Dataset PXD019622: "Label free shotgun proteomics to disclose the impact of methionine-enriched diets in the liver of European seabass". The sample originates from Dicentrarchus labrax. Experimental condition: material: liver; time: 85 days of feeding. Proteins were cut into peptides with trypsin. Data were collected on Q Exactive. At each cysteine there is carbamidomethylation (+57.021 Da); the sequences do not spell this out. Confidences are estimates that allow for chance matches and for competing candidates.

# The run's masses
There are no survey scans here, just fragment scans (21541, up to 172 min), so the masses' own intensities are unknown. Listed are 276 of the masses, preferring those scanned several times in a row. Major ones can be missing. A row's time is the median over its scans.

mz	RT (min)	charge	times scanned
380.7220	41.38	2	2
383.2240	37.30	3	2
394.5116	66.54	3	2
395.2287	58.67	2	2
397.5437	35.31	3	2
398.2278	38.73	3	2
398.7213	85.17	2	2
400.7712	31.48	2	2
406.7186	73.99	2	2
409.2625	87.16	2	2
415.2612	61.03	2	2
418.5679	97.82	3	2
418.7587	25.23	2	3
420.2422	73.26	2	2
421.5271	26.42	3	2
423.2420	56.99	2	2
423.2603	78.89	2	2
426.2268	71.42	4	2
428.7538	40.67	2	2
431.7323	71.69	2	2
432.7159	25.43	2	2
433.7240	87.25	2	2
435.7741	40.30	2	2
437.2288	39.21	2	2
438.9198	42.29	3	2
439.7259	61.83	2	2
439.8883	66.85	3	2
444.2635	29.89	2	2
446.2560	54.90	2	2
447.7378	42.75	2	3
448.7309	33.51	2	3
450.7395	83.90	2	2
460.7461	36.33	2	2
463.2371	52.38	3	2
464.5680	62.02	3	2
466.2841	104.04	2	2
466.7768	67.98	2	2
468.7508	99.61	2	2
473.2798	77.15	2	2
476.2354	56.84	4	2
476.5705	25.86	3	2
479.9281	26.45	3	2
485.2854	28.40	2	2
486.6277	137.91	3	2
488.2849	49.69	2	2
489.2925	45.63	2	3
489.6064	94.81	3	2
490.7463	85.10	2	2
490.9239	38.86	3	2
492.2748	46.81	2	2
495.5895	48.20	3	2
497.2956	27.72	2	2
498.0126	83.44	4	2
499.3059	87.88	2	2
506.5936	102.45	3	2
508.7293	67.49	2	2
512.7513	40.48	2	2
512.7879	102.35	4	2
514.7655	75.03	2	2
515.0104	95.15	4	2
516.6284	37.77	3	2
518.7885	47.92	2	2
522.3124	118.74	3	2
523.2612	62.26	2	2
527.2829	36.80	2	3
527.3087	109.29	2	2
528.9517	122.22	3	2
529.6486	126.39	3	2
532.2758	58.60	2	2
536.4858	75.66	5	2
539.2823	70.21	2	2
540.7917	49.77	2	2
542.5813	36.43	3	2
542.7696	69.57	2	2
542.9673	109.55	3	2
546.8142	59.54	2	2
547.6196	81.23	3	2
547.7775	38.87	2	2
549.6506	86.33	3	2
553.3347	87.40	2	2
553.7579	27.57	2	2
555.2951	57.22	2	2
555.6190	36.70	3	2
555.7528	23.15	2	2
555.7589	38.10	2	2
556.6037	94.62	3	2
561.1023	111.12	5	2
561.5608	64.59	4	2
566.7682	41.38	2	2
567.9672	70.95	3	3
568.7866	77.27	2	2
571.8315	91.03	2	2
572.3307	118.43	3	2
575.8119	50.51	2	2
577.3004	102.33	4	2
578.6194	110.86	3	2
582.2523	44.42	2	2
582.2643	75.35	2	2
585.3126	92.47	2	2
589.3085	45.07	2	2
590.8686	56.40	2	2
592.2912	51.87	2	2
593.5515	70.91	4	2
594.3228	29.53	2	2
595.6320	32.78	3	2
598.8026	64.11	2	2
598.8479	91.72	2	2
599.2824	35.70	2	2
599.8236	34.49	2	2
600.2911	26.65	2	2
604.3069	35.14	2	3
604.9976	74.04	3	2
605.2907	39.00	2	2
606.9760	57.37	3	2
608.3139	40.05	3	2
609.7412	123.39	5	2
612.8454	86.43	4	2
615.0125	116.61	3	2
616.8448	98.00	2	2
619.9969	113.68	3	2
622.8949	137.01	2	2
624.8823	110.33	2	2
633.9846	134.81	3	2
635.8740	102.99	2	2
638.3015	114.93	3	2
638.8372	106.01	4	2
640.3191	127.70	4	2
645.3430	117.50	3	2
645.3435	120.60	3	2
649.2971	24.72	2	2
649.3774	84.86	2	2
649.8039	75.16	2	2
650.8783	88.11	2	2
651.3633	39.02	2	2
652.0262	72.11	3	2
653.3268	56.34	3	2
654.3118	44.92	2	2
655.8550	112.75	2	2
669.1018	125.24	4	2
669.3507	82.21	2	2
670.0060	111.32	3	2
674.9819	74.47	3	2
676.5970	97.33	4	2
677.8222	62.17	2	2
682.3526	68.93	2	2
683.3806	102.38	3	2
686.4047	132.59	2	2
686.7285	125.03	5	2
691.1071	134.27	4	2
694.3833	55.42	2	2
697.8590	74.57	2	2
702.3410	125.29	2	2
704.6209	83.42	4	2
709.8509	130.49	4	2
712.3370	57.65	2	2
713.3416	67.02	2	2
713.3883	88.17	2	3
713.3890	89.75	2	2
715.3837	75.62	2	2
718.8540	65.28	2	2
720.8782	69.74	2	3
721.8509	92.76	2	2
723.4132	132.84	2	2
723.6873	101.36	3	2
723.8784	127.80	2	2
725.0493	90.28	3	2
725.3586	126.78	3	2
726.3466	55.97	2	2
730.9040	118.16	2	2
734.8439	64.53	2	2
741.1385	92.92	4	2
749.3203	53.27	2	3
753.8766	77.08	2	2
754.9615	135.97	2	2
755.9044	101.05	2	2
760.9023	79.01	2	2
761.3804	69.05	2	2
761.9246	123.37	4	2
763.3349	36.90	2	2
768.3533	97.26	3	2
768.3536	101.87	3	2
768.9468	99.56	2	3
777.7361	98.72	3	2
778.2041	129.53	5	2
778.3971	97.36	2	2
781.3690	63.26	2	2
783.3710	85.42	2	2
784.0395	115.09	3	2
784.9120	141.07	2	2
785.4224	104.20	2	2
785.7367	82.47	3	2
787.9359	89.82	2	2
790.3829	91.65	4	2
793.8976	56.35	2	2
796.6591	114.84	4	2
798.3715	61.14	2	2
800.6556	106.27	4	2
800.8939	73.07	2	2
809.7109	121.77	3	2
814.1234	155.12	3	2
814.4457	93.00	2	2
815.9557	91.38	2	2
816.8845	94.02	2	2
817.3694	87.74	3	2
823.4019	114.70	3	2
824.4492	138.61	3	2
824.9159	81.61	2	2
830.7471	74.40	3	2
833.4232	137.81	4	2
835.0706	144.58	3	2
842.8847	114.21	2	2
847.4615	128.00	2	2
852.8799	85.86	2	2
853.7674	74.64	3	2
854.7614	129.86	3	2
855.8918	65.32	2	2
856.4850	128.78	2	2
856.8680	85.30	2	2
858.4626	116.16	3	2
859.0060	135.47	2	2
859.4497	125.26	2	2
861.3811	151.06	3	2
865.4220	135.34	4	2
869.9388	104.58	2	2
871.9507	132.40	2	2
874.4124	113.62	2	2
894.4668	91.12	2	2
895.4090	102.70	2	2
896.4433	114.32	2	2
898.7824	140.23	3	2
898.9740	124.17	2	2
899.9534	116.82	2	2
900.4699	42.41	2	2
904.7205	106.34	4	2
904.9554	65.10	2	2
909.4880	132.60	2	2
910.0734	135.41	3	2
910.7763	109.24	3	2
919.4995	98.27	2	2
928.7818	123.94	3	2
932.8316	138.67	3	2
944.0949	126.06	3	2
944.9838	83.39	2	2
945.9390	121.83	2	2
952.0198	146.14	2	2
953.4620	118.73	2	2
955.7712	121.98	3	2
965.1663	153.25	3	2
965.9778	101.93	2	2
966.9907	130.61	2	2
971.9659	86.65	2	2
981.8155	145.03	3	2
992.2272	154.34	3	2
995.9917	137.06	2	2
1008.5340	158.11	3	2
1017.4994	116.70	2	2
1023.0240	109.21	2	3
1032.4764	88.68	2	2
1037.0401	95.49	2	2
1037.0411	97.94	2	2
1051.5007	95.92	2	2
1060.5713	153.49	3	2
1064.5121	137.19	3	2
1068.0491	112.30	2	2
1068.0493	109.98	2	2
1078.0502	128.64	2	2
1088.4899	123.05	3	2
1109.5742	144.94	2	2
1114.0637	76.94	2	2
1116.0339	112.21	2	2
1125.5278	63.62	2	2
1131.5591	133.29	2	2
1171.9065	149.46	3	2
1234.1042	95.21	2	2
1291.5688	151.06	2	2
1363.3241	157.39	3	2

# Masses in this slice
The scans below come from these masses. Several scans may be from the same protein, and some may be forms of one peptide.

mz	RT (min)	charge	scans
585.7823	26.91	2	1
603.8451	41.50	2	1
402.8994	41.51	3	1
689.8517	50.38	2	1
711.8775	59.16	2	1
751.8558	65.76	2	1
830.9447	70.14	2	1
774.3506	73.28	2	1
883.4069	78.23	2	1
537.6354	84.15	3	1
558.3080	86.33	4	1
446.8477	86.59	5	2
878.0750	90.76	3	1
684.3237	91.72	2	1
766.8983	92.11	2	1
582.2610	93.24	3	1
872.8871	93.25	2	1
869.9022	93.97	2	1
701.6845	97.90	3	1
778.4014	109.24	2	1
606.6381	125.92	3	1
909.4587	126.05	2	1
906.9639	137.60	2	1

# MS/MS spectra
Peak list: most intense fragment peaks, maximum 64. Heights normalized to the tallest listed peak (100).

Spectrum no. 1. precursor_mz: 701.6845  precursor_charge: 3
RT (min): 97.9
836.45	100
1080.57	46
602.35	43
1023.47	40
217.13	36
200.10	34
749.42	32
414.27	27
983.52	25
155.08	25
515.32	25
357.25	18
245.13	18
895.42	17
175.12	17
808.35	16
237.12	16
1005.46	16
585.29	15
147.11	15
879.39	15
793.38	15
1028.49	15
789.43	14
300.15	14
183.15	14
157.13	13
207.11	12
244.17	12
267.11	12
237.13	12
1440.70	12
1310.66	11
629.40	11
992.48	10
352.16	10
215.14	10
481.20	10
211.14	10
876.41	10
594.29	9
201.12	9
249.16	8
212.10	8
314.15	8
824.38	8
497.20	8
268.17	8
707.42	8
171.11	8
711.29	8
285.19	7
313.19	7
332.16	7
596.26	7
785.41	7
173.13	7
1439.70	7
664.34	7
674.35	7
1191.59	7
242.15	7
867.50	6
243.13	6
What each peak is: 147.11 y1 +K | 357.25 y3 +PL | 414.27 y4 +G | 515.32 y5 +T | 602.35 y6 +S | 749.42 y7 +F | 836.45 y8 +S | 983.52 y9 +F | 1080.57 y10 +P | 1310.66 y12 +TE | 1439.70 y13 +E | 200.10 b3 +GAA | 313.19 b4 +L | 664.34 b7 +DVH | 793.38 b8 +E | 1023.47 b10 +TE | 249.16 y5-18^2 | 1191.59 y11-18 | 876.41 b9-18 | 1005.46 b10-18 | 285.19 a4 | 155.08 internal-GP | 183.15 internal-PL-28 | 211.14 internal-PL | 217.13 internal-PF-28 | 237.13 internal-VH | 245.13 internal-PF | 267.11 internal-HE | 268.17 internal-GPL | 300.15 internal-ALD | 314.15 internal-PFS-18 | 332.16 internal-PFS | 352.16 internal-DVH | 481.20 internal-DVHE | 497.20 internal-HETE
Putative IDs:
1. GAALDVHETEPFSFSTGPLK (very high)

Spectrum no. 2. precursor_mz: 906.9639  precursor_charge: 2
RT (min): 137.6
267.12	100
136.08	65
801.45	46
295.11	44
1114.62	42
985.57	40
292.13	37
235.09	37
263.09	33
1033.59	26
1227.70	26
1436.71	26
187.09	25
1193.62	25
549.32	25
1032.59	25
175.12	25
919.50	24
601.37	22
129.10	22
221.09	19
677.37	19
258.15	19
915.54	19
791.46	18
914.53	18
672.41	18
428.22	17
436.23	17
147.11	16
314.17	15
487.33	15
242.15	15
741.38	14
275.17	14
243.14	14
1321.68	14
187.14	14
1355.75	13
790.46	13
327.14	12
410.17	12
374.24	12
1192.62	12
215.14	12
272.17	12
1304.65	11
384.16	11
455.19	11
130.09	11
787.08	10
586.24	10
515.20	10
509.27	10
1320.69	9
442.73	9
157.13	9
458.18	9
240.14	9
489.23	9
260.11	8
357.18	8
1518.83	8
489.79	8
What each peak is: 147.11 y1 +K | 275.17 y2 +Q | 374.24 y3 +V | 487.33 y4 +L | 601.37 y5 +N | 672.41 y6 +A | 801.45 y7 +E | 914.53 y8 +I | 985.57 y9 +A | 1114.62 y10 +E | 1227.70 y11 +L | 1355.75 y13 +GA | 1518.83 y14 +Y | 295.11 b2 +MY | 458.18 b3 +Y | 515.20 b4 +G | 586.24 b5 +A | 129.10 y1-18 | 130.09 y1-17 | 258.15 y2-17 | 267.12 a2 | 215.14 internal-LE-28 | 221.09 internal-YG | 242.15 internal-GAL | 243.14 internal-LE | 292.13 internal-YGA | 314.17 internal-ALE | 327.14 internal-YY | 384.16 internal-YYG | 428.22 internal-IEAN | 455.19 internal-YYGA | 136.08 immonium Y | 915.54 y8+i
Putative IDs:
1. MYYGALEAIEANLVQK (very high)
Apparently also in the isolation window: MMLDQCLELQLFNR [z=2] - 175.12 y1 | 263.09 b2 | 436.23 y3 | 549.32 y4 | 677.37 y5 | 790.46 y6 | 919.50 y7 | 1032.59 y8 | 1192.62 y9 | 1320.69 y10

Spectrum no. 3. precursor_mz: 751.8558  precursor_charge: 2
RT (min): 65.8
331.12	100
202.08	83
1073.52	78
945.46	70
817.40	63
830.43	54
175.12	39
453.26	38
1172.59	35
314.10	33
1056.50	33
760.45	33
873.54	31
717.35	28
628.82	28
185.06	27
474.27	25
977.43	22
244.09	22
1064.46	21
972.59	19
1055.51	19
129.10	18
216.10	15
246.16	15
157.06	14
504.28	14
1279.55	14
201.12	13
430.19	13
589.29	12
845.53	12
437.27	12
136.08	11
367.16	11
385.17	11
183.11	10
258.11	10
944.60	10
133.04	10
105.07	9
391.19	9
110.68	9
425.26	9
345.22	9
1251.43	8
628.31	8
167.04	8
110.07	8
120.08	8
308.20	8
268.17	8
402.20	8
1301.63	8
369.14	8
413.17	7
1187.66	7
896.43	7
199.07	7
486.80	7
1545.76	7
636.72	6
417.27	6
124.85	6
What each peak is: 175.12 y1 +R | 246.16 y2 +A | 345.22 y3 +V | 474.27 y4 +E | 589.29 y5 +D | 717.35 y6 +Q | 830.43 y7 +L | 945.46 y8 +D | 1073.52 y9 +Q | 1172.59 y10 +V | 1301.63 y11 +E | 202.08 b2 +SN | 331.12 b3 +E | 430.19 b4 +V | 1055.51 y9-18 | 1056.50 y9-17 | 185.06 b2-17 | 314.10 b3-17 | 413.17 b4-17 | 402.20 a4 | 216.10 internal-NE-28 | 244.09 internal-NE
Putative IDs:
1. SNEVQDLQDEVAR (very high)

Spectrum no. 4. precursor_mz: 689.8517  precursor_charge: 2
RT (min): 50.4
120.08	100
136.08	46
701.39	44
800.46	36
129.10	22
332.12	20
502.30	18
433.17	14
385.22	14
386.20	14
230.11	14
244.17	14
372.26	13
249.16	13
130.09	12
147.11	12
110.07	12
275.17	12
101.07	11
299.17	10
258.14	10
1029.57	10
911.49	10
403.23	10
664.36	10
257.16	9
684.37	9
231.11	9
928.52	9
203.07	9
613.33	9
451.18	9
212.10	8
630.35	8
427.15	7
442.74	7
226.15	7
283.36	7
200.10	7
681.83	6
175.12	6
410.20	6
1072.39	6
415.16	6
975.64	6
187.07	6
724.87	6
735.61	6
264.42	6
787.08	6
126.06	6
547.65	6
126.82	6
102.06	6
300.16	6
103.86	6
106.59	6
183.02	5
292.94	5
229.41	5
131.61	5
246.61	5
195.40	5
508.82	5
What each peak is: 147.11 y1 +K | 275.17 y2 +Q | 403.23 y3 +Q | 502.30 y4 +V | 630.35 y5 +Q | 701.39 y6 +A | 800.46 y7 +V | 928.52 y8 +Q | 1029.57 y9 +T | 203.07 b2 +DS | 451.18 b4 +FT | 129.10 y1-18 | 130.09 y1-17 | 257.16 y2-18 | 258.14 y2-17 | 385.22 y3-18 | 386.20 y3-17 | 613.33 y5-17 | 684.37 y6-17 | 911.49 y8-17 | 332.12 b3-18 | 433.17 b4-18 | 200.10 internal-AQ | 212.10 internal-TQ-18 | 230.11 internal-TQ | 299.17 internal-QVA | 101.07 immonium Q | 120.08 immonium F
Putative IDs:
1. DSFTQVAQVQQK (very high)

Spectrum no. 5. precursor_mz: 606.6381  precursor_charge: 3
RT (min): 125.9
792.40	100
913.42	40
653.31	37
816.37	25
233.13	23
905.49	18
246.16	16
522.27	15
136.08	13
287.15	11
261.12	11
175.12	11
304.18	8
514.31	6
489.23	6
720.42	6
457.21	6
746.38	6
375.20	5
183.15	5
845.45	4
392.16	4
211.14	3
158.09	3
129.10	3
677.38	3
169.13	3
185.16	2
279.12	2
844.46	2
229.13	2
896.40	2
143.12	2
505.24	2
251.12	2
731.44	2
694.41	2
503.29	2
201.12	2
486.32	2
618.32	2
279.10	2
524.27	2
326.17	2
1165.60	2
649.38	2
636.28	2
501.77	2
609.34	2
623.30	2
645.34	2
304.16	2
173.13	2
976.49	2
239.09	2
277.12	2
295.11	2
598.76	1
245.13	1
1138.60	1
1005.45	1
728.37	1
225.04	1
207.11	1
What each peak is: 175.12 y1 +R | 246.16 y2 +A | 375.20 y3 +E | 522.27 y4 +F | 653.31 y5 +M | 816.37 y6 +Y | 913.42 y7 +P | 457.21 y7^2 | 304.18 b2 +FR | 514.31 b4 +PL | 677.38 b5 +Y | 792.40 b6 +D | 905.49 b7 +I | 501.77 b8^2 +P | 1165.60 b9 +Y | 158.09 y1-17 | 229.13 y2-17 | 505.24 y4-17 | 636.28 y5-17 | 896.40 y7-17 | 287.15 b2-17 | 486.32 a4 | 649.38 a5 | 183.15 internal-PL-28 | 211.14 internal-PL | 233.13 internal-PY-28 | 251.12 internal-MF-28 | 261.12 internal-PY | 277.12 internal-FE | 279.10 internal-YD | 279.12 internal-MF | 295.11 internal-YM | 326.17 internal-DIP | 392.16 internal-PYM | 489.23 internal-PLYD | 136.08 immonium Y
Putative IDs:
1. FRPLYDIPYMFEAR (very high)

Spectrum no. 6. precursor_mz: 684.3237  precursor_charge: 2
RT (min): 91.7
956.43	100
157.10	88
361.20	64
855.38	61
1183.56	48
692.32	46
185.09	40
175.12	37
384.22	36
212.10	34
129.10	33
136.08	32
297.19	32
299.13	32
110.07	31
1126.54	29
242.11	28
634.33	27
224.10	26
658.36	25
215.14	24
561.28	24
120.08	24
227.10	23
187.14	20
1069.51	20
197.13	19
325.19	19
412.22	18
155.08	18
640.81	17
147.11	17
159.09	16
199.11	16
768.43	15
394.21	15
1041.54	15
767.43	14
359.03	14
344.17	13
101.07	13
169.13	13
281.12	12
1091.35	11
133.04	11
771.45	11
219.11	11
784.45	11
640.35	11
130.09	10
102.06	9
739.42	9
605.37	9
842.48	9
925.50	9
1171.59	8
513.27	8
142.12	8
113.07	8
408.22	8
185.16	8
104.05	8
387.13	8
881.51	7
What each peak is: 175.12 y1 +R | 361.20 y2 +W | 561.28 y4 +AE | 692.32 y5 +M | 855.38 y6 +Y | 956.43 y7 +T | 1069.51 y8 +L | 1126.54 y9 +G | 1183.56 y10 +G | 640.81 y11^2 +P | 185.09 b2 +SP | 242.11 b3 +G | 299.13 b4 +G | 412.22 b5 +L | 513.27 b6 +T | 344.17 y2-17 | 224.10 b3-18 | 281.12 b4-18 | 394.21 b5-18 | 157.10 a2 | 384.22 a5 | 155.08 internal-PG | 187.14 internal-LT-28 | 197.13 internal-LT-18 | 212.10 internal-PGG | 215.14 internal-LT | 325.19 internal-PGGL | 102.06 immonium E | 104.05 immonium M | 136.08 immonium Y | 159.09 immonium W
Putative IDs:
1. SPGGLTYMAEWR (very high)

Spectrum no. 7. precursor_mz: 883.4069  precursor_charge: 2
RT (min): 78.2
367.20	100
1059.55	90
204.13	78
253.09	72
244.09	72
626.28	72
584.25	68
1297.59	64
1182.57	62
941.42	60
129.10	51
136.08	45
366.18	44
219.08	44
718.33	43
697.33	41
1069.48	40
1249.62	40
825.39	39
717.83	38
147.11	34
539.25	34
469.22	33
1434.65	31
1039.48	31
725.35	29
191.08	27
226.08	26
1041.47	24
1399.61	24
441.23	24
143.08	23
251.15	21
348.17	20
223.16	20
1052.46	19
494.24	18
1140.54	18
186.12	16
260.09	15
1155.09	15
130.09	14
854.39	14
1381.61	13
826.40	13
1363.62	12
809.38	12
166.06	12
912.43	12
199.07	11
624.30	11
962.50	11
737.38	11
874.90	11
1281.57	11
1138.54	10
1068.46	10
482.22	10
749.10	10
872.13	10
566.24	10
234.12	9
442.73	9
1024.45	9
What each peak is: 147.11 y1 +K | 204.13 y2 +G | 367.20 y3 +Y | 482.22 y4 +D | 539.25 y5 +G | 626.28 y6 +S | 725.35 y7 +V | 854.39 y8 +E | 941.42 y9 +S | 1069.48 y10 +Q | 1182.57 y11 +L | 1297.59 y12 +D | 1434.65 y13 +H | 717.83 y13^2 | 219.08 b2 +SM | 469.22 b4 +IH | 584.25 b5 +D | 697.33 b6 +L | 825.39 b7 +Q | 912.43 b8 +S | 1041.47 b9 +E | 1140.54 b10 +V | 1399.61 b13 +SGD | 129.10 y1-18 | 130.09 y1-17 | 186.12 y2-18 | 1052.46 y10-17 | 566.24 b5-18 | 1381.61 b13-18 | 191.08 a2 | 441.23 a4 | 223.16 internal-IH-28 | 251.15 internal-IH | 253.09 internal-HD | 260.09 internal-SGD | 366.18 internal-IHD | 494.24 internal-HDLQ | 136.08 immonium Y | 718.33 y13^2+i
Putative IDs:
1. SMIHDLQSEVSGDYGK (very high)

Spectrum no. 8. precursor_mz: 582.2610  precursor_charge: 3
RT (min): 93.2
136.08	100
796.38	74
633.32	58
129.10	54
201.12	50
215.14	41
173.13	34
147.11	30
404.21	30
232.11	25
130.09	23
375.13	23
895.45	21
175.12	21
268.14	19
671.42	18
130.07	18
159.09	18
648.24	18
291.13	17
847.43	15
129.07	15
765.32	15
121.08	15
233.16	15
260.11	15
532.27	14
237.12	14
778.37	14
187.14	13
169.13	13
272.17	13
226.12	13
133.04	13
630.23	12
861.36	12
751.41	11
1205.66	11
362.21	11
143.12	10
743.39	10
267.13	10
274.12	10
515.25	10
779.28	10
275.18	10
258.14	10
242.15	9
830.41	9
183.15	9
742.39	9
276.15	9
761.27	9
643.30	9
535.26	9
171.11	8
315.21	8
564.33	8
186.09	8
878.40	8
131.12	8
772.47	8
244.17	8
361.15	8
What each peak is: 147.11 y1 +K | 276.15 y2 +E | 404.21 y4 +GA | 532.27 y5 +Q | 633.32 y6 +T | 796.38 y7 +Y | 895.45 y8 +V | 260.11 b2 +CV | 375.13 b3 +D | 648.24 b5 +WS | 779.28 b6 +M | 129.10 y1-18 | 130.09 y1-17 | 258.14 y2-18 | 515.25 y5-17 | 778.37 y7-18 | 630.23 b5-18 | 761.27 b6-18 | 133.04 a1 | 232.11 a2 | 129.07 internal-GA | 143.12 internal-AV-28 | 171.11 internal-AV | 186.09 internal-QG | 274.12 internal-WS | 136.08 immonium Y | 159.09 immonium W
Putative IDs:
1. CVDWSMAVYTQGAEK (very high)

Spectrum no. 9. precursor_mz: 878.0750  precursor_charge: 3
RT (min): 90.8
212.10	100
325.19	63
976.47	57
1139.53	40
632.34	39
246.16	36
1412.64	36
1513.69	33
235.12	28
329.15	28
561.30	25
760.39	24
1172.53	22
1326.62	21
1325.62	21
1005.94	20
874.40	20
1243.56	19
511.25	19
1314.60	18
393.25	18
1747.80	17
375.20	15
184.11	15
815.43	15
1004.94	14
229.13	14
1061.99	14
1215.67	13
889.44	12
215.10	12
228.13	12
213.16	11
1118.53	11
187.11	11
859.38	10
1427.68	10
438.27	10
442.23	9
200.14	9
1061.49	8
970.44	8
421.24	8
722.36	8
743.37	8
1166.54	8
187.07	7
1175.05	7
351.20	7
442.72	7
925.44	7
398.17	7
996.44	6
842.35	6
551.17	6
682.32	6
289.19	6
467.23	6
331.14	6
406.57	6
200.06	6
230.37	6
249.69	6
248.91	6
What each peak is: 246.16 y2 +AR | 375.20 y3 +E | 561.30 y5 +SV | 632.34 y6 +A | 760.39 y7 +Q | 889.44 y8 +E | 976.47 y9 +S | 1139.53 y10 +Y | 1325.62 y11 +W | 1412.64 y12 +S | 1513.69 y13 +T | 1747.80 y15 +PH | 874.40 y15^2 | 1004.94 y17^2 +CT | 1061.49 y18^2 +I | 1175.05 y20^2 +NL | 187.07 b2 +DA | 398.17 b4 +PN | 511.25 b5 +L | 229.13 y2-17 | 743.37 y7-17 | 1166.54 y20-17^2 | 184.11 internal-PN-28 | 187.11 internal-SV | 200.14 internal-NL-28 | 212.10 internal-PN | 228.13 internal-NL | 235.12 internal-PH | 325.19 internal-PNL | 329.15 internal-EQA | 438.27 internal-PNLI | 1061.99 y18^2+i | 1326.62 y11+i
Putative IDs:
1. DAPNLICTPHTSWYSEQASVEAR (very high)

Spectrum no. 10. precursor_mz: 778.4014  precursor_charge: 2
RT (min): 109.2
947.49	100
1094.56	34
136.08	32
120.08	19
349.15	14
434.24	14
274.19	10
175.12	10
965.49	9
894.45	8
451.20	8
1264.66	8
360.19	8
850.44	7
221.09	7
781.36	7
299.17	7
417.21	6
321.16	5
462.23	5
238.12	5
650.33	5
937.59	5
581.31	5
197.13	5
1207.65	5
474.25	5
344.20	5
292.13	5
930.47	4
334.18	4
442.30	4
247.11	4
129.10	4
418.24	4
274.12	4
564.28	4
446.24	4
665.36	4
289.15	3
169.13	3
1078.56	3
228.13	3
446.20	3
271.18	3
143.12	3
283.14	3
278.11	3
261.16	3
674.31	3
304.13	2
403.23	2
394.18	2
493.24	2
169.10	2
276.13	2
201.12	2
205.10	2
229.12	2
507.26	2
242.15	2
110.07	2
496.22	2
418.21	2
What each peak is: 175.12 y1 +R | 274.19 y2 +V | 403.23 y3 +E | 665.36 y5 +YV | 850.44 y7 +AN | 947.49 y8 +P | 474.25 y8^2 | 1094.56 y9 +F | 1207.65 y10 +L | 1264.66 y11 +G | 292.13 b3 +GAY | 349.15 b4 +G | 462.23 b5 +L | 417.21 y7-17^2 | 930.47 y8-17 | 274.12 b3-18 | 321.16 a4 | 434.24 a5 | 169.10 internal-PA | 201.12 internal-VE-28 | 221.09 internal-YG | 229.12 internal-VE | 261.16 internal-LF | 278.11 internal-NY | 283.14 internal-PAN | 334.18 internal-YGL | 446.20 internal-PANY | 674.31 internal-PANYVE | 120.08 immonium F | 136.08 immonium Y
Putative IDs:
1. GAYGLFPANYVEVR (very high)

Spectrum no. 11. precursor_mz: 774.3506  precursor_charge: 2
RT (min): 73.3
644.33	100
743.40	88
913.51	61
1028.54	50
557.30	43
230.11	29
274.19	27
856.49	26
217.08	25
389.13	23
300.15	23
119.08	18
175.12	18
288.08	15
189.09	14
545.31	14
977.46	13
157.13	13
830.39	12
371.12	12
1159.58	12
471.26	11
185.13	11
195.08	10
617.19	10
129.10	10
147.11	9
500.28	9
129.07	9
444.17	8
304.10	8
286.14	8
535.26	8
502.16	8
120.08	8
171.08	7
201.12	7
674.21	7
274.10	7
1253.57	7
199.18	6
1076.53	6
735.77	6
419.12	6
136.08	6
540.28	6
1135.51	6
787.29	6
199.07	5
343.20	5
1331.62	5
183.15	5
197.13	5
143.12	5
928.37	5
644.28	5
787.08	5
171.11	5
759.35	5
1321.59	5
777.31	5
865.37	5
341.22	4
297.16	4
What each peak is: 175.12 y1 +R | 274.19 y2 +V | 500.28 y4 +PE | 557.30 y5 +G | 644.33 y6 +S | 743.40 y7 +V | 856.49 y8 +L | 913.51 y9 +G | 1028.54 y10 +D | 1159.58 y11 +M | 1331.62 y13 +GD | 217.08 b2 +TD | 274.10 b3 +G | 389.13 b4 +D | 540.28 y5-17 | 199.07 b2-18 | 371.12 b4-18 | 502.16 b5-18 | 617.19 b6-18 | 674.21 b7-18 | 787.29 b8-18 | 189.09 a2 | 143.12 internal-GL-28 | 171.11 internal-GL | 286.14 internal-DGL | 288.08 internal-DGD | 304.10 internal-GDM | 419.12 internal-DGDM
Putative IDs:
1. TDGDMDGLVSGPEVR (very high)

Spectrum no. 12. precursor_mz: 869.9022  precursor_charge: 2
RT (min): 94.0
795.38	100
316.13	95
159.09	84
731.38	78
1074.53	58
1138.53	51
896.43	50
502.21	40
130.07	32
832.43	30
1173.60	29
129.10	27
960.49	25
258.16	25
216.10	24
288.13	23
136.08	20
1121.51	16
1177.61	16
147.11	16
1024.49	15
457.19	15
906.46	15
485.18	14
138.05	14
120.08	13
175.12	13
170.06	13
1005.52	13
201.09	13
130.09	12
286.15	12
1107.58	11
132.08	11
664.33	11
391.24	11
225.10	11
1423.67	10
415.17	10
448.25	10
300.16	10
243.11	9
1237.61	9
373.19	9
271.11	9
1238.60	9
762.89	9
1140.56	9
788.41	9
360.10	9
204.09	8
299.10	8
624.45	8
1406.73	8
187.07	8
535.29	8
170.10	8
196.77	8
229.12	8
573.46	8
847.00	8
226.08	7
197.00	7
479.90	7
What each peak is: 175.12 y1 +R | 795.38 y6 | 896.43 y7 +T | 1024.49 y8 +Q | 1138.53 y9 +N | 1423.67 y11 +WV | 316.13 b2 +WE | 502.21 b3 +W | 731.38 y6-64 | 832.43 y7-64 | 960.49 y8-64 | 1074.53 y9-64 | 1121.51 y9-17 | 1173.60 y10-64 | 288.13 a2 | 243.11 internal-NQ | 258.16 internal-WV-28 | 286.15 internal-WV | 136.08 immonium Y | 159.09 immonium W
Putative IDs:
1. WEWVNQTPYVM(ox)NR (very high)

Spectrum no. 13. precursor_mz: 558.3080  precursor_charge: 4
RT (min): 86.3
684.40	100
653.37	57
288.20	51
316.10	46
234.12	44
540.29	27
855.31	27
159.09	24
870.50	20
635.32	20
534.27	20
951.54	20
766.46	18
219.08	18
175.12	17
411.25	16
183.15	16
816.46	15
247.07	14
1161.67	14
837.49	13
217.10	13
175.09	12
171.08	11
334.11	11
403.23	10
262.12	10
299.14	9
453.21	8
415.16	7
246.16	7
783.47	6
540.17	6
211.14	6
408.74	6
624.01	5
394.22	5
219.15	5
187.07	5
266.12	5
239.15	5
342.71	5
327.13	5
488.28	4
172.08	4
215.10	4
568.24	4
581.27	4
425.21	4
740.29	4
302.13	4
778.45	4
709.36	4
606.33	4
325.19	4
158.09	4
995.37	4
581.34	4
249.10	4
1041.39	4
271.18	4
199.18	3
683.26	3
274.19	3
What each peak is: 175.12 y1 +R | 274.19 y2 +V | 411.25 y3 +H | 540.29 y4 +E | 653.37 y5 +I | 766.46 y6 +I | 837.49 y7 +A | 951.54 y8 +N | 1161.67 y10 +PI | 581.34 y10^2 | 624.01 y16^3 | 262.12 b2 +NF | 158.09 y1-17 | 394.22 y3-17 | 234.12 a2 | 302.13 internal-VDS | 325.19 internal-PIN | 453.21 internal-DSLH
Putative IDs:
1. NFVDSLHQKPINAIIEHVR (very high)

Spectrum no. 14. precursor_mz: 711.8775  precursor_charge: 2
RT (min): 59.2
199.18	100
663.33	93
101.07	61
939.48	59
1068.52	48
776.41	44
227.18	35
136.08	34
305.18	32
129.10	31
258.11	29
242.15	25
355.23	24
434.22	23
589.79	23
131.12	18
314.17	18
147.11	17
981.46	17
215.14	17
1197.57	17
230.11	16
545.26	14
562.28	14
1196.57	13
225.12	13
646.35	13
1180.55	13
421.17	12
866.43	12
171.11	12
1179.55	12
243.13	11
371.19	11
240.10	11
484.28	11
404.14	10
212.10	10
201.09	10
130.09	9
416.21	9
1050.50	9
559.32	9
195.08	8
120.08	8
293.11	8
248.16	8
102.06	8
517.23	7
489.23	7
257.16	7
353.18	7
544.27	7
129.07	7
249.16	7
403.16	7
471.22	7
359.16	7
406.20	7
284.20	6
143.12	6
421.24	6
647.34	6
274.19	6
What each peak is: 147.11 y1 +K | 248.16 y2 +T | 305.18 y3 +G | 434.22 y4 +E | 562.28 y5 +Q | 663.33 y6 +T | 776.41 y7 +I | 939.48 y8 +Y | 1068.52 y9 +E | 1196.57 y10 +Q | 227.18 b2 +IL | 355.23 b3 +Q | 484.28 b4 +E | 647.34 b5 +Y | 129.10 y1-18 | 130.09 y1-17 | 416.21 y4-18 | 544.27 y5-18 | 545.26 y5-17 | 1050.50 y9-18 | 1179.55 y10-17 | 589.79 y10-18^2 | 199.18 a2 | 212.10 internal-TQ-18 | 215.14 internal-IT | 230.11 internal-TQ | 240.10 internal-QE-18 | 242.15 internal-LQ | 258.11 internal-QE | 293.11 internal-EY | 353.18 internal-LQE-18 | 359.16 internal-TQE | 371.19 internal-LQE | 403.16 internal-QEY-18 | 406.20 internal-EYI | 421.17 internal-QEY | 101.07 immonium Q | 102.06 immonium E | 136.08 immonium Y | 1180.55 y10-17+i | 1197.57 y10+i
Putative IDs:
1. ILQEYITQEGTK (very high)

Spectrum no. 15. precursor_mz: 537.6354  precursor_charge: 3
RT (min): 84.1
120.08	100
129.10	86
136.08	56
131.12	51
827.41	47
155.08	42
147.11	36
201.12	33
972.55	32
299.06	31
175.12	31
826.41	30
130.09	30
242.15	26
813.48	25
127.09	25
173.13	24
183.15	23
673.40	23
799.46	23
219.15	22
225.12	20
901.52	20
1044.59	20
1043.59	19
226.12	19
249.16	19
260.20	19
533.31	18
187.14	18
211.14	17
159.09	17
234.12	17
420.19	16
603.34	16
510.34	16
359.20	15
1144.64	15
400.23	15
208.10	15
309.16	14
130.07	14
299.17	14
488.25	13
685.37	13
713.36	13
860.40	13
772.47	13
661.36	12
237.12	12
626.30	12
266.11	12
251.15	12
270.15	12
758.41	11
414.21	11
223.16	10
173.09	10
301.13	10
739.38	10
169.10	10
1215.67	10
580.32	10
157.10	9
What each peak is: 147.11 y1 +K | 260.20 y2 +L | 187.14 y3^2 +I | 510.34 y4 +H | 673.40 y5 +Y | 772.47 y6 +V | 901.52 y7 +E | 972.55 y8 +A | 1043.59 y9 +A | 1144.64 y10 +T | 1215.67 y11 +A | 685.37 y13^2 +GP | 242.15 b2 +LQ | 299.17 b3 +G | 129.10 y1-18 | 130.09 y1-17 | 225.12 b2-17 | 226.12 internal-GPA | 270.15 internal-PAT | 414.21 internal-YHI | 136.08 immonium Y | 1044.59 y9+i
Putative IDs:
1. LQGPATAAEVYHILK (very high)

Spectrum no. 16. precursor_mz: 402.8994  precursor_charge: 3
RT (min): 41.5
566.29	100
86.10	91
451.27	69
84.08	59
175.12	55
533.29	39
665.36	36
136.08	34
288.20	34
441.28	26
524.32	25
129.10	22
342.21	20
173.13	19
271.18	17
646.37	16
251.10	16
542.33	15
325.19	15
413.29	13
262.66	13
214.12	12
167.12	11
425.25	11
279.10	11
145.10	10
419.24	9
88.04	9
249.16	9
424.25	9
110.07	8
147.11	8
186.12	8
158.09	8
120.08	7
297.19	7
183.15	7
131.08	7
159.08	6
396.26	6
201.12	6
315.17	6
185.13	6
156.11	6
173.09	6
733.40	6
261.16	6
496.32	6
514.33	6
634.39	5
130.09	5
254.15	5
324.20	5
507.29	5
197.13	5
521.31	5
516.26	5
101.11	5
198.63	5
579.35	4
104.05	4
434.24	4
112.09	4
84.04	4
What each peak is: 175.12 y1 +R | 288.20 y2 +I | 451.27 y3 +Y | 566.29 y4 +D | 665.36 y5 +V | 342.21 b3 +KVN | 441.28 b4 +V | 542.33 b5 +T | 158.09 y1-17 | 271.18 y2-17 | 434.24 y3-17 | 324.20 b3-18 | 325.19 b3-17 | 424.25 b4-17 | 524.32 b5-18 | 262.66 b5-18^2 | 101.11 a1 | 413.29 a4 | 514.33 a5 | 173.13 internal-VT-28 | 186.12 internal-VN-28 | 201.12 internal-VT | 214.12 internal-VN | 251.10 internal-DY-28 | 279.10 internal-DY | 315.17 internal-NVT | 84.08 immonium K-17 | 86.10 immonium L/I | 88.04 immonium D | 112.09 immonium R-17 | 136.08 immonium Y
Putative IDs:
1. KVNVTVDYIR (very high)
Apparently also in the isolation window: ASINMLR [z=2] - 159.08 b2 | 419.24 y3 | 533.29 y4 | 646.37 y5 | 733.40 y6

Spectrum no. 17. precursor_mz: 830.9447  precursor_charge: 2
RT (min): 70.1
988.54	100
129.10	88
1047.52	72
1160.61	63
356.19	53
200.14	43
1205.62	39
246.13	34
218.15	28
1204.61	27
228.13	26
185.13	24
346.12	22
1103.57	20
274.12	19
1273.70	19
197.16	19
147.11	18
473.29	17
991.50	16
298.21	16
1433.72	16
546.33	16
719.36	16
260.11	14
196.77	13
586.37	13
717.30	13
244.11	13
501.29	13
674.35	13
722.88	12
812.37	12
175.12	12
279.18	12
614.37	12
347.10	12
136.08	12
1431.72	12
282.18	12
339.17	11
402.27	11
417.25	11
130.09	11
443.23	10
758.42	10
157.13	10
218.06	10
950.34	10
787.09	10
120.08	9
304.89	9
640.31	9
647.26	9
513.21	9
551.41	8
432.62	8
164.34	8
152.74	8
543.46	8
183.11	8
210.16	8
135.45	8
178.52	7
What each peak is: 147.11 y1 +K | 218.15 y2 +A | 402.27 y4 +AI | 546.33 y6 +GS | 1047.52 y11 | 1160.61 y12 +I | 501.29 b4 | 614.37 b5 +I | 758.42 b7 +GS | 129.10 y1-18 | 130.09 y1-17 | 200.14 y2-18 | 443.23 y9-18^2 | 473.29 a4 | 586.37 a5
Putative IDs:
1. KICVIGSGNWGSAIAK (high)

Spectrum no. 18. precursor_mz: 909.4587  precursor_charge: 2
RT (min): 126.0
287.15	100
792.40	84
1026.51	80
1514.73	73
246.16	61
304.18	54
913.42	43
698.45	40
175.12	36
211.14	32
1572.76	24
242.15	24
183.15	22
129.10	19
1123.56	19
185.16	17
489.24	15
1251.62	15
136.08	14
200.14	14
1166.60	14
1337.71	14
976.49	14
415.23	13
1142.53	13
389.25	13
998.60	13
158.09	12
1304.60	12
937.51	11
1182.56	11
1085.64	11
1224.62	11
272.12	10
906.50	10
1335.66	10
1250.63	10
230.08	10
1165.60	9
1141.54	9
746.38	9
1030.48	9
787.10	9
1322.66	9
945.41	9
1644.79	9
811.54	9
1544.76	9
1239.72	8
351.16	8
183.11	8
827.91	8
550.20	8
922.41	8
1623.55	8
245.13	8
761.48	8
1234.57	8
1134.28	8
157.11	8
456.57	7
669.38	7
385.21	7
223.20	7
Same neutral mass as scan 5, in a different charge state and at about the same time. The peaks in common include scan 5's b2, b6, b9, y1, y2 and y7.
What each peak is: 175.12 y1 +R | 246.16 y2 +A | 913.42 y7 | 1026.51 y8 +I | 1141.54 y9 +D | 1304.60 y10 +Y | 1514.73 y12 +PL | 304.18 b2 +FR | 792.40 b6 | 1165.60 b9 +IPY | 1572.76 b12 +MFE | 157.11 y1-18 | 158.09 y1-17 | 287.15 b2-17 | 1544.76 a12 | 183.15 internal-PL-28 | 211.14 internal-PL | 489.24 internal-PLYD | 136.08 immonium Y
Putative IDs:
1. FRPLYDIPYMFEAR (very high)

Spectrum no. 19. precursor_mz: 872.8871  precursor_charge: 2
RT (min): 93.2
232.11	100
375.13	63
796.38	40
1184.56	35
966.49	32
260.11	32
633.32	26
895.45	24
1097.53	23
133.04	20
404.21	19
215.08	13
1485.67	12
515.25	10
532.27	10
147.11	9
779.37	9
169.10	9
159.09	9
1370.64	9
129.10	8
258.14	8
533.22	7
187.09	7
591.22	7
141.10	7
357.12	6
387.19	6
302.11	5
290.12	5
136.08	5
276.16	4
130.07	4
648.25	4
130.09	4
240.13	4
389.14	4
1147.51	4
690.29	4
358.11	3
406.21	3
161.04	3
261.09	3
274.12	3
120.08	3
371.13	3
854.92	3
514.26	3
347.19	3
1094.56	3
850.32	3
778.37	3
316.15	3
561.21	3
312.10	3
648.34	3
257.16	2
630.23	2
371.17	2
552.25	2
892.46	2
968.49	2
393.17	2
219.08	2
Same neutral mass as scan 8, at another charge and at about the same time. The peaks in common include scan 8's b5, y1, y2, y4, y5, y6, y7 and y8.
What each peak is: 147.11 y1 +K | 276.16 y2 +E | 347.19 y3 +A | 404.21 y4 +G | 532.27 y5 +Q | 633.32 y6 +T | 796.38 y7 +Y | 895.45 y8 +V | 966.49 y9 +A | 1097.53 y10 +M | 1184.56 y11 +S | 1370.64 y12 +W | 1485.67 y13 +D | 260.11 b2 +CV | 375.13 b3 +D | 561.21 b4 +W | 648.25 b5 +S | 850.32 b7 +MA | 129.10 y1-18 | 130.09 y1-17 | 258.14 y2-18 | 387.19 y4-17 | 514.26 y5-18 | 515.25 y5-17 | 778.37 y7-18 | 357.12 b3-18 | 630.23 b5-18 | 133.04 a1 | 232.11 a2 | 533.22 a4 | 219.08 internal-SM | 274.12 internal-WS | 290.12 internal-SMA | 302.11 internal-DW | 371.13 internal-DWS-18 | 389.14 internal-DWS | 393.17 internal-YTQ | 136.08 immonium Y | 159.09 immonium W
Putative IDs:
1. CVDWSMAVYTQGAEK (very high)

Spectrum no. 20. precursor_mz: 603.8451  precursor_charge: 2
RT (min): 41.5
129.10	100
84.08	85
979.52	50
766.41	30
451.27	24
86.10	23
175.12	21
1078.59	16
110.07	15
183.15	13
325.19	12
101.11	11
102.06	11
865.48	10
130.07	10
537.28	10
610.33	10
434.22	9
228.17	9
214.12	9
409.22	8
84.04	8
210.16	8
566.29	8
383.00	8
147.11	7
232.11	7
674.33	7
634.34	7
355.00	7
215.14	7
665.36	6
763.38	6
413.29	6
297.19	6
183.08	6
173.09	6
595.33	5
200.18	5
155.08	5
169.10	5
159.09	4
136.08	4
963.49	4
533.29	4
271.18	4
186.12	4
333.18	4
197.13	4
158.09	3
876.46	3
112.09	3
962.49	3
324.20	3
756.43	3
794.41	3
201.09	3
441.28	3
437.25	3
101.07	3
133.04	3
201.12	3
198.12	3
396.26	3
Same neutral mass as scan 16, in a different charge state and at about the same time. The peaks in common include that scan's b4, y1, y3, y4 and y5.
What each peak is: 175.12 y1 +R | 451.27 y3 +YI | 566.29 y4 +D | 665.36 y5 +V | 766.41 y6 +T | 865.48 y7 +V | 979.52 y8 +N | 1078.59 y9 +V | 228.17 b2 +KV | 441.28 b4 +NV | 756.43 b7 +TVD | 158.09 y1-17 | 271.18 y2-17 | 962.49 y8-17 | 210.16 b2-18 | 324.20 b3-18 | 325.19 b3-17 | 101.11 a1 | 200.18 a2 | 413.29 a4 | 595.33 prec-17^2 | 84.08 immonium K-17 | 86.10 immonium L/I | 112.09 immonium R-17 | 136.08 immonium Y
Putative IDs:
1. KVNVTVDYIR (very high)

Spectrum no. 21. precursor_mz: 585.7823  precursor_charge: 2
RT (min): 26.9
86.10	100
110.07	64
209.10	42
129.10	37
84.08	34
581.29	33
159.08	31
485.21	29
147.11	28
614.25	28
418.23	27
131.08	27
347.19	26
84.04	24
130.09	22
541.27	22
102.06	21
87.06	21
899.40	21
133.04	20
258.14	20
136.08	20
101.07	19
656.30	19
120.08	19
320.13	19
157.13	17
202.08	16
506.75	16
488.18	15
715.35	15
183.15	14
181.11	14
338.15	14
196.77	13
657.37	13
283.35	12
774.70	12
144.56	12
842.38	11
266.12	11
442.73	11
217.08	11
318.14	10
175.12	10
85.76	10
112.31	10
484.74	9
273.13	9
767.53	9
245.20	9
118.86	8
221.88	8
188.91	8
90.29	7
What each peak is: 147.11 y1 +K | 541.27 y4 +HQE | 656.30 y5 +D | 842.38 y6 +W | 899.40 y7 +G | 506.75 y8^2 +L | 159.08 b2 +SA | 129.10 y1-18 | 130.09 y1-17 | 258.14 y2-18 | 131.08 a2 | 84.04 immonium E-18 | 84.08 immonium K-17 | 86.10 immonium L/I | 101.07 immonium Q | 102.06 immonium E | 110.07 immonium H
Putative IDs:
1. SALGWDHQEK (very high)

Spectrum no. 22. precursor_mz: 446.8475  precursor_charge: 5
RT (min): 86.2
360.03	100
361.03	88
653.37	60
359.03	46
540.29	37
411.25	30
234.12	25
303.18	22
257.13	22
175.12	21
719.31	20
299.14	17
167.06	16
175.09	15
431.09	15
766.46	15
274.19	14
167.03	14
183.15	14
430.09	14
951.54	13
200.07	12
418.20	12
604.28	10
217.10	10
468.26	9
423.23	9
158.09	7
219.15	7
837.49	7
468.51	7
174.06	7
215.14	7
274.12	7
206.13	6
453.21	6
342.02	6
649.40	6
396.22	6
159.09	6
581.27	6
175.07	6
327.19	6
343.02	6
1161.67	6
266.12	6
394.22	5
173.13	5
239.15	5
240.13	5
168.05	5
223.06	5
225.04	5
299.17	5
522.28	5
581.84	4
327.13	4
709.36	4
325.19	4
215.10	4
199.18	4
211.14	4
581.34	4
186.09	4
The same neutral mass as scan 13, in a different charge state and at about the same time. Recurring here: that scan's y3, y4, y5, y6, y7, y8, y10 and y10^2.
What each peak is: 175.12 y1 +R | 274.19 y2 +V | 411.25 y3 +H | 206.13 y3^2 | 540.29 y4 +E | 653.37 y5 +I | 327.19 y5^2 | 766.46 y6 +I | 837.49 y7 +A | 951.54 y8 +N | 1161.67 y10 +PI | 581.34 y10^2 | 158.09 y1-17 | 394.22 y3-17 | 522.28 y4-18 | 234.12 a2 | 299.17 internal-INA | 325.19 internal-PIN | 396.22 internal-PINA | 453.21 internal-DSLH | 581.84 y10^2+i
Putative IDs:
1. NFVDSLHQKPINAIIEHVR (very high)

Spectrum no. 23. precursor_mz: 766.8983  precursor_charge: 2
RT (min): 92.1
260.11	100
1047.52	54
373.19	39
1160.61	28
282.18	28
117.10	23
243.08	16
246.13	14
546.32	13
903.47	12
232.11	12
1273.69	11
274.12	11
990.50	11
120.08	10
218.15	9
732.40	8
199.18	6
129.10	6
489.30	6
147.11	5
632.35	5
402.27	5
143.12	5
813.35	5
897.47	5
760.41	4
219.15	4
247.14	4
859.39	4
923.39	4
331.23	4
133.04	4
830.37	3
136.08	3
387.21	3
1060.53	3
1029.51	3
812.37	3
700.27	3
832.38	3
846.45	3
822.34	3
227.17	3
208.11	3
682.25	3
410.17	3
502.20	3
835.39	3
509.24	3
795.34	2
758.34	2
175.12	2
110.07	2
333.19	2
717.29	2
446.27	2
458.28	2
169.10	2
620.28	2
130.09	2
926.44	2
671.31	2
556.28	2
Against scan 17, the neutral mass is about 128.09 Da lighter. Shared peaks include that scan's y1, y2, y4, y6, y11 and y12. Moved by the same mass: scan 17's b4 to 373.19 (b3 here).
What each peak is: 147.11 y1 +K | 218.15 y2 +A | 331.23 y3 +I | 402.27 y4 +A | 489.30 y5 +S | 546.32 y6 +G | 732.40 y7 +W | 846.45 y8 +N | 903.47 y9 +G | 990.50 y10 +S | 1047.52 y11 +G | 1160.61 y12 +I | 274.12 b2 +IC | 373.19 b3 +V | 129.10 y1-18 | 130.09 y1-17 | 1029.51 y11-18 | 246.13 a2 | 232.11 internal-CV-28 | 260.11 internal-CV | 133.04 immonium C(cam)
Putative IDs:
1. ICVIGSGNWGSAIAK (very high)
Apparently also in the isolation window: QPSGPGLTDMQQYHQWLASR [z=3] - 175.12 y1 | 333.19 y3 | 446.27 y4 | 632.35 y5 | 760.41 y6 | 897.47 y7 | 1060.53 y8

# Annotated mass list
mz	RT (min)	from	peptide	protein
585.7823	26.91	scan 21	SALGWDHQEK	SH3 domain-containing protein (A0A8C4H0P8)
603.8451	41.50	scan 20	KVNVTVDYIR	snd1
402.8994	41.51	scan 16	KVNVTVDYIR	snd1
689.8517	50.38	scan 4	DSFTQVAQVQQK	Epidermal growth factor receptor pathway substrate 15 (A0A8C4IVS3)
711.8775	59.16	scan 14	ILQEYITQEGTK	ap1m2
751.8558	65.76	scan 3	SNEVQDLQDEVAR	Epidermal growth factor receptor pathway substrate 15 (A0A8C4IVS3)
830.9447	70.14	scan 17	KICVIGSGNWGSAIAK	GPD1
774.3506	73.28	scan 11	TDGDMDGLVSGPEVR	Epidermal growth factor receptor pathway substrate 15 (A0A8C4IVS3)
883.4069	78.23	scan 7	SMIHDLQSEVSGDYGK	anxa3b
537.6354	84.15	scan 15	LQGPATAAEVYHILK	a variant or close relative of GPD1
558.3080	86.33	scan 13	NFVDSLHQKPINAIIEHVR	snd1
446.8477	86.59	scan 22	NFVDSLHQKPINAIIEHVR	snd1
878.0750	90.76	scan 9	DAPNLICTPHTSWYSEQASVEAR	C-terminal-binding protein 1 (A0A8C4FCI4)
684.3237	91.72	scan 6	SPGGLTYMAEWR	alpha-1,2-Mannosidase (A0A8C4E4G3)
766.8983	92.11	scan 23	ICVIGSGNWGSAIAK	GPD1
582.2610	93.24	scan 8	CVDWSMAVYTQGAEK	snd1
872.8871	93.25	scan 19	CVDWSMAVYTQGAEK	snd1
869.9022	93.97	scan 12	WEWVNQTPYVM(ox)NR	C-type lectin domain-containing protein (A0A8P4KMY6)
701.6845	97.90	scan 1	GAALDVHETEPFSFSTGPLK	C-terminal-binding protein 1 (A0A8C4FCI4)
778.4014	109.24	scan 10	GAYGLFPANYVEVR	SH3 domain-containing protein (A0A8C4H0P8)
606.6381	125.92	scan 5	FRPLYDIPYMFEAR	snd1
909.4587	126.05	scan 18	FRPLYDIPYMFEAR	snd1
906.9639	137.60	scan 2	MYYGALEAIEANLVQK	alpha-1,2-Mannosidase (A0A8C4E4G3)

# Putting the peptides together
- Scans 1 and 9: 2 peptides of C-terminal-binding protein 1 (LOC127375152, A0A8C4FCI4). These scans cover residues 377-419 of its 530 residues.
- Scans 2 and 6: 2 peptides of alpha-1,2-Mannosidase (A0A8C4E4G3). These scans cover residues 458-485 of its 678 residues.
- Scans 3, 4 and 11: 3 peptides of Epidermal growth factor receptor pathway substrate 15 (A0A8C4IVS3). These scans cover residues 269-283, 400-412 and 517-528 of its 1034 residues.
- Scans 5, 8, 13, 16, 18, 19, 20 and 22: 4 peptides of Staphylococcal nuclease domain-containing protein (snd1, A0A8P4FZI6). These scans cover residues 185-203, 296-310, 391-404 and 415-424 of its 911 residues.
- Scans 10 and 21: 2 peptides of SH3 domain-containing protein (LOC127351335, A0A8C4H0P8). These scans cover residues 245-254 and 526-539 of its 540 residues.
- Scans 15, 17 and 23: 3 peptides of Glycerol-3-phosphate dehydrogenase [NAD(+)] (GPD1, E6ZF31) or of its close relatives.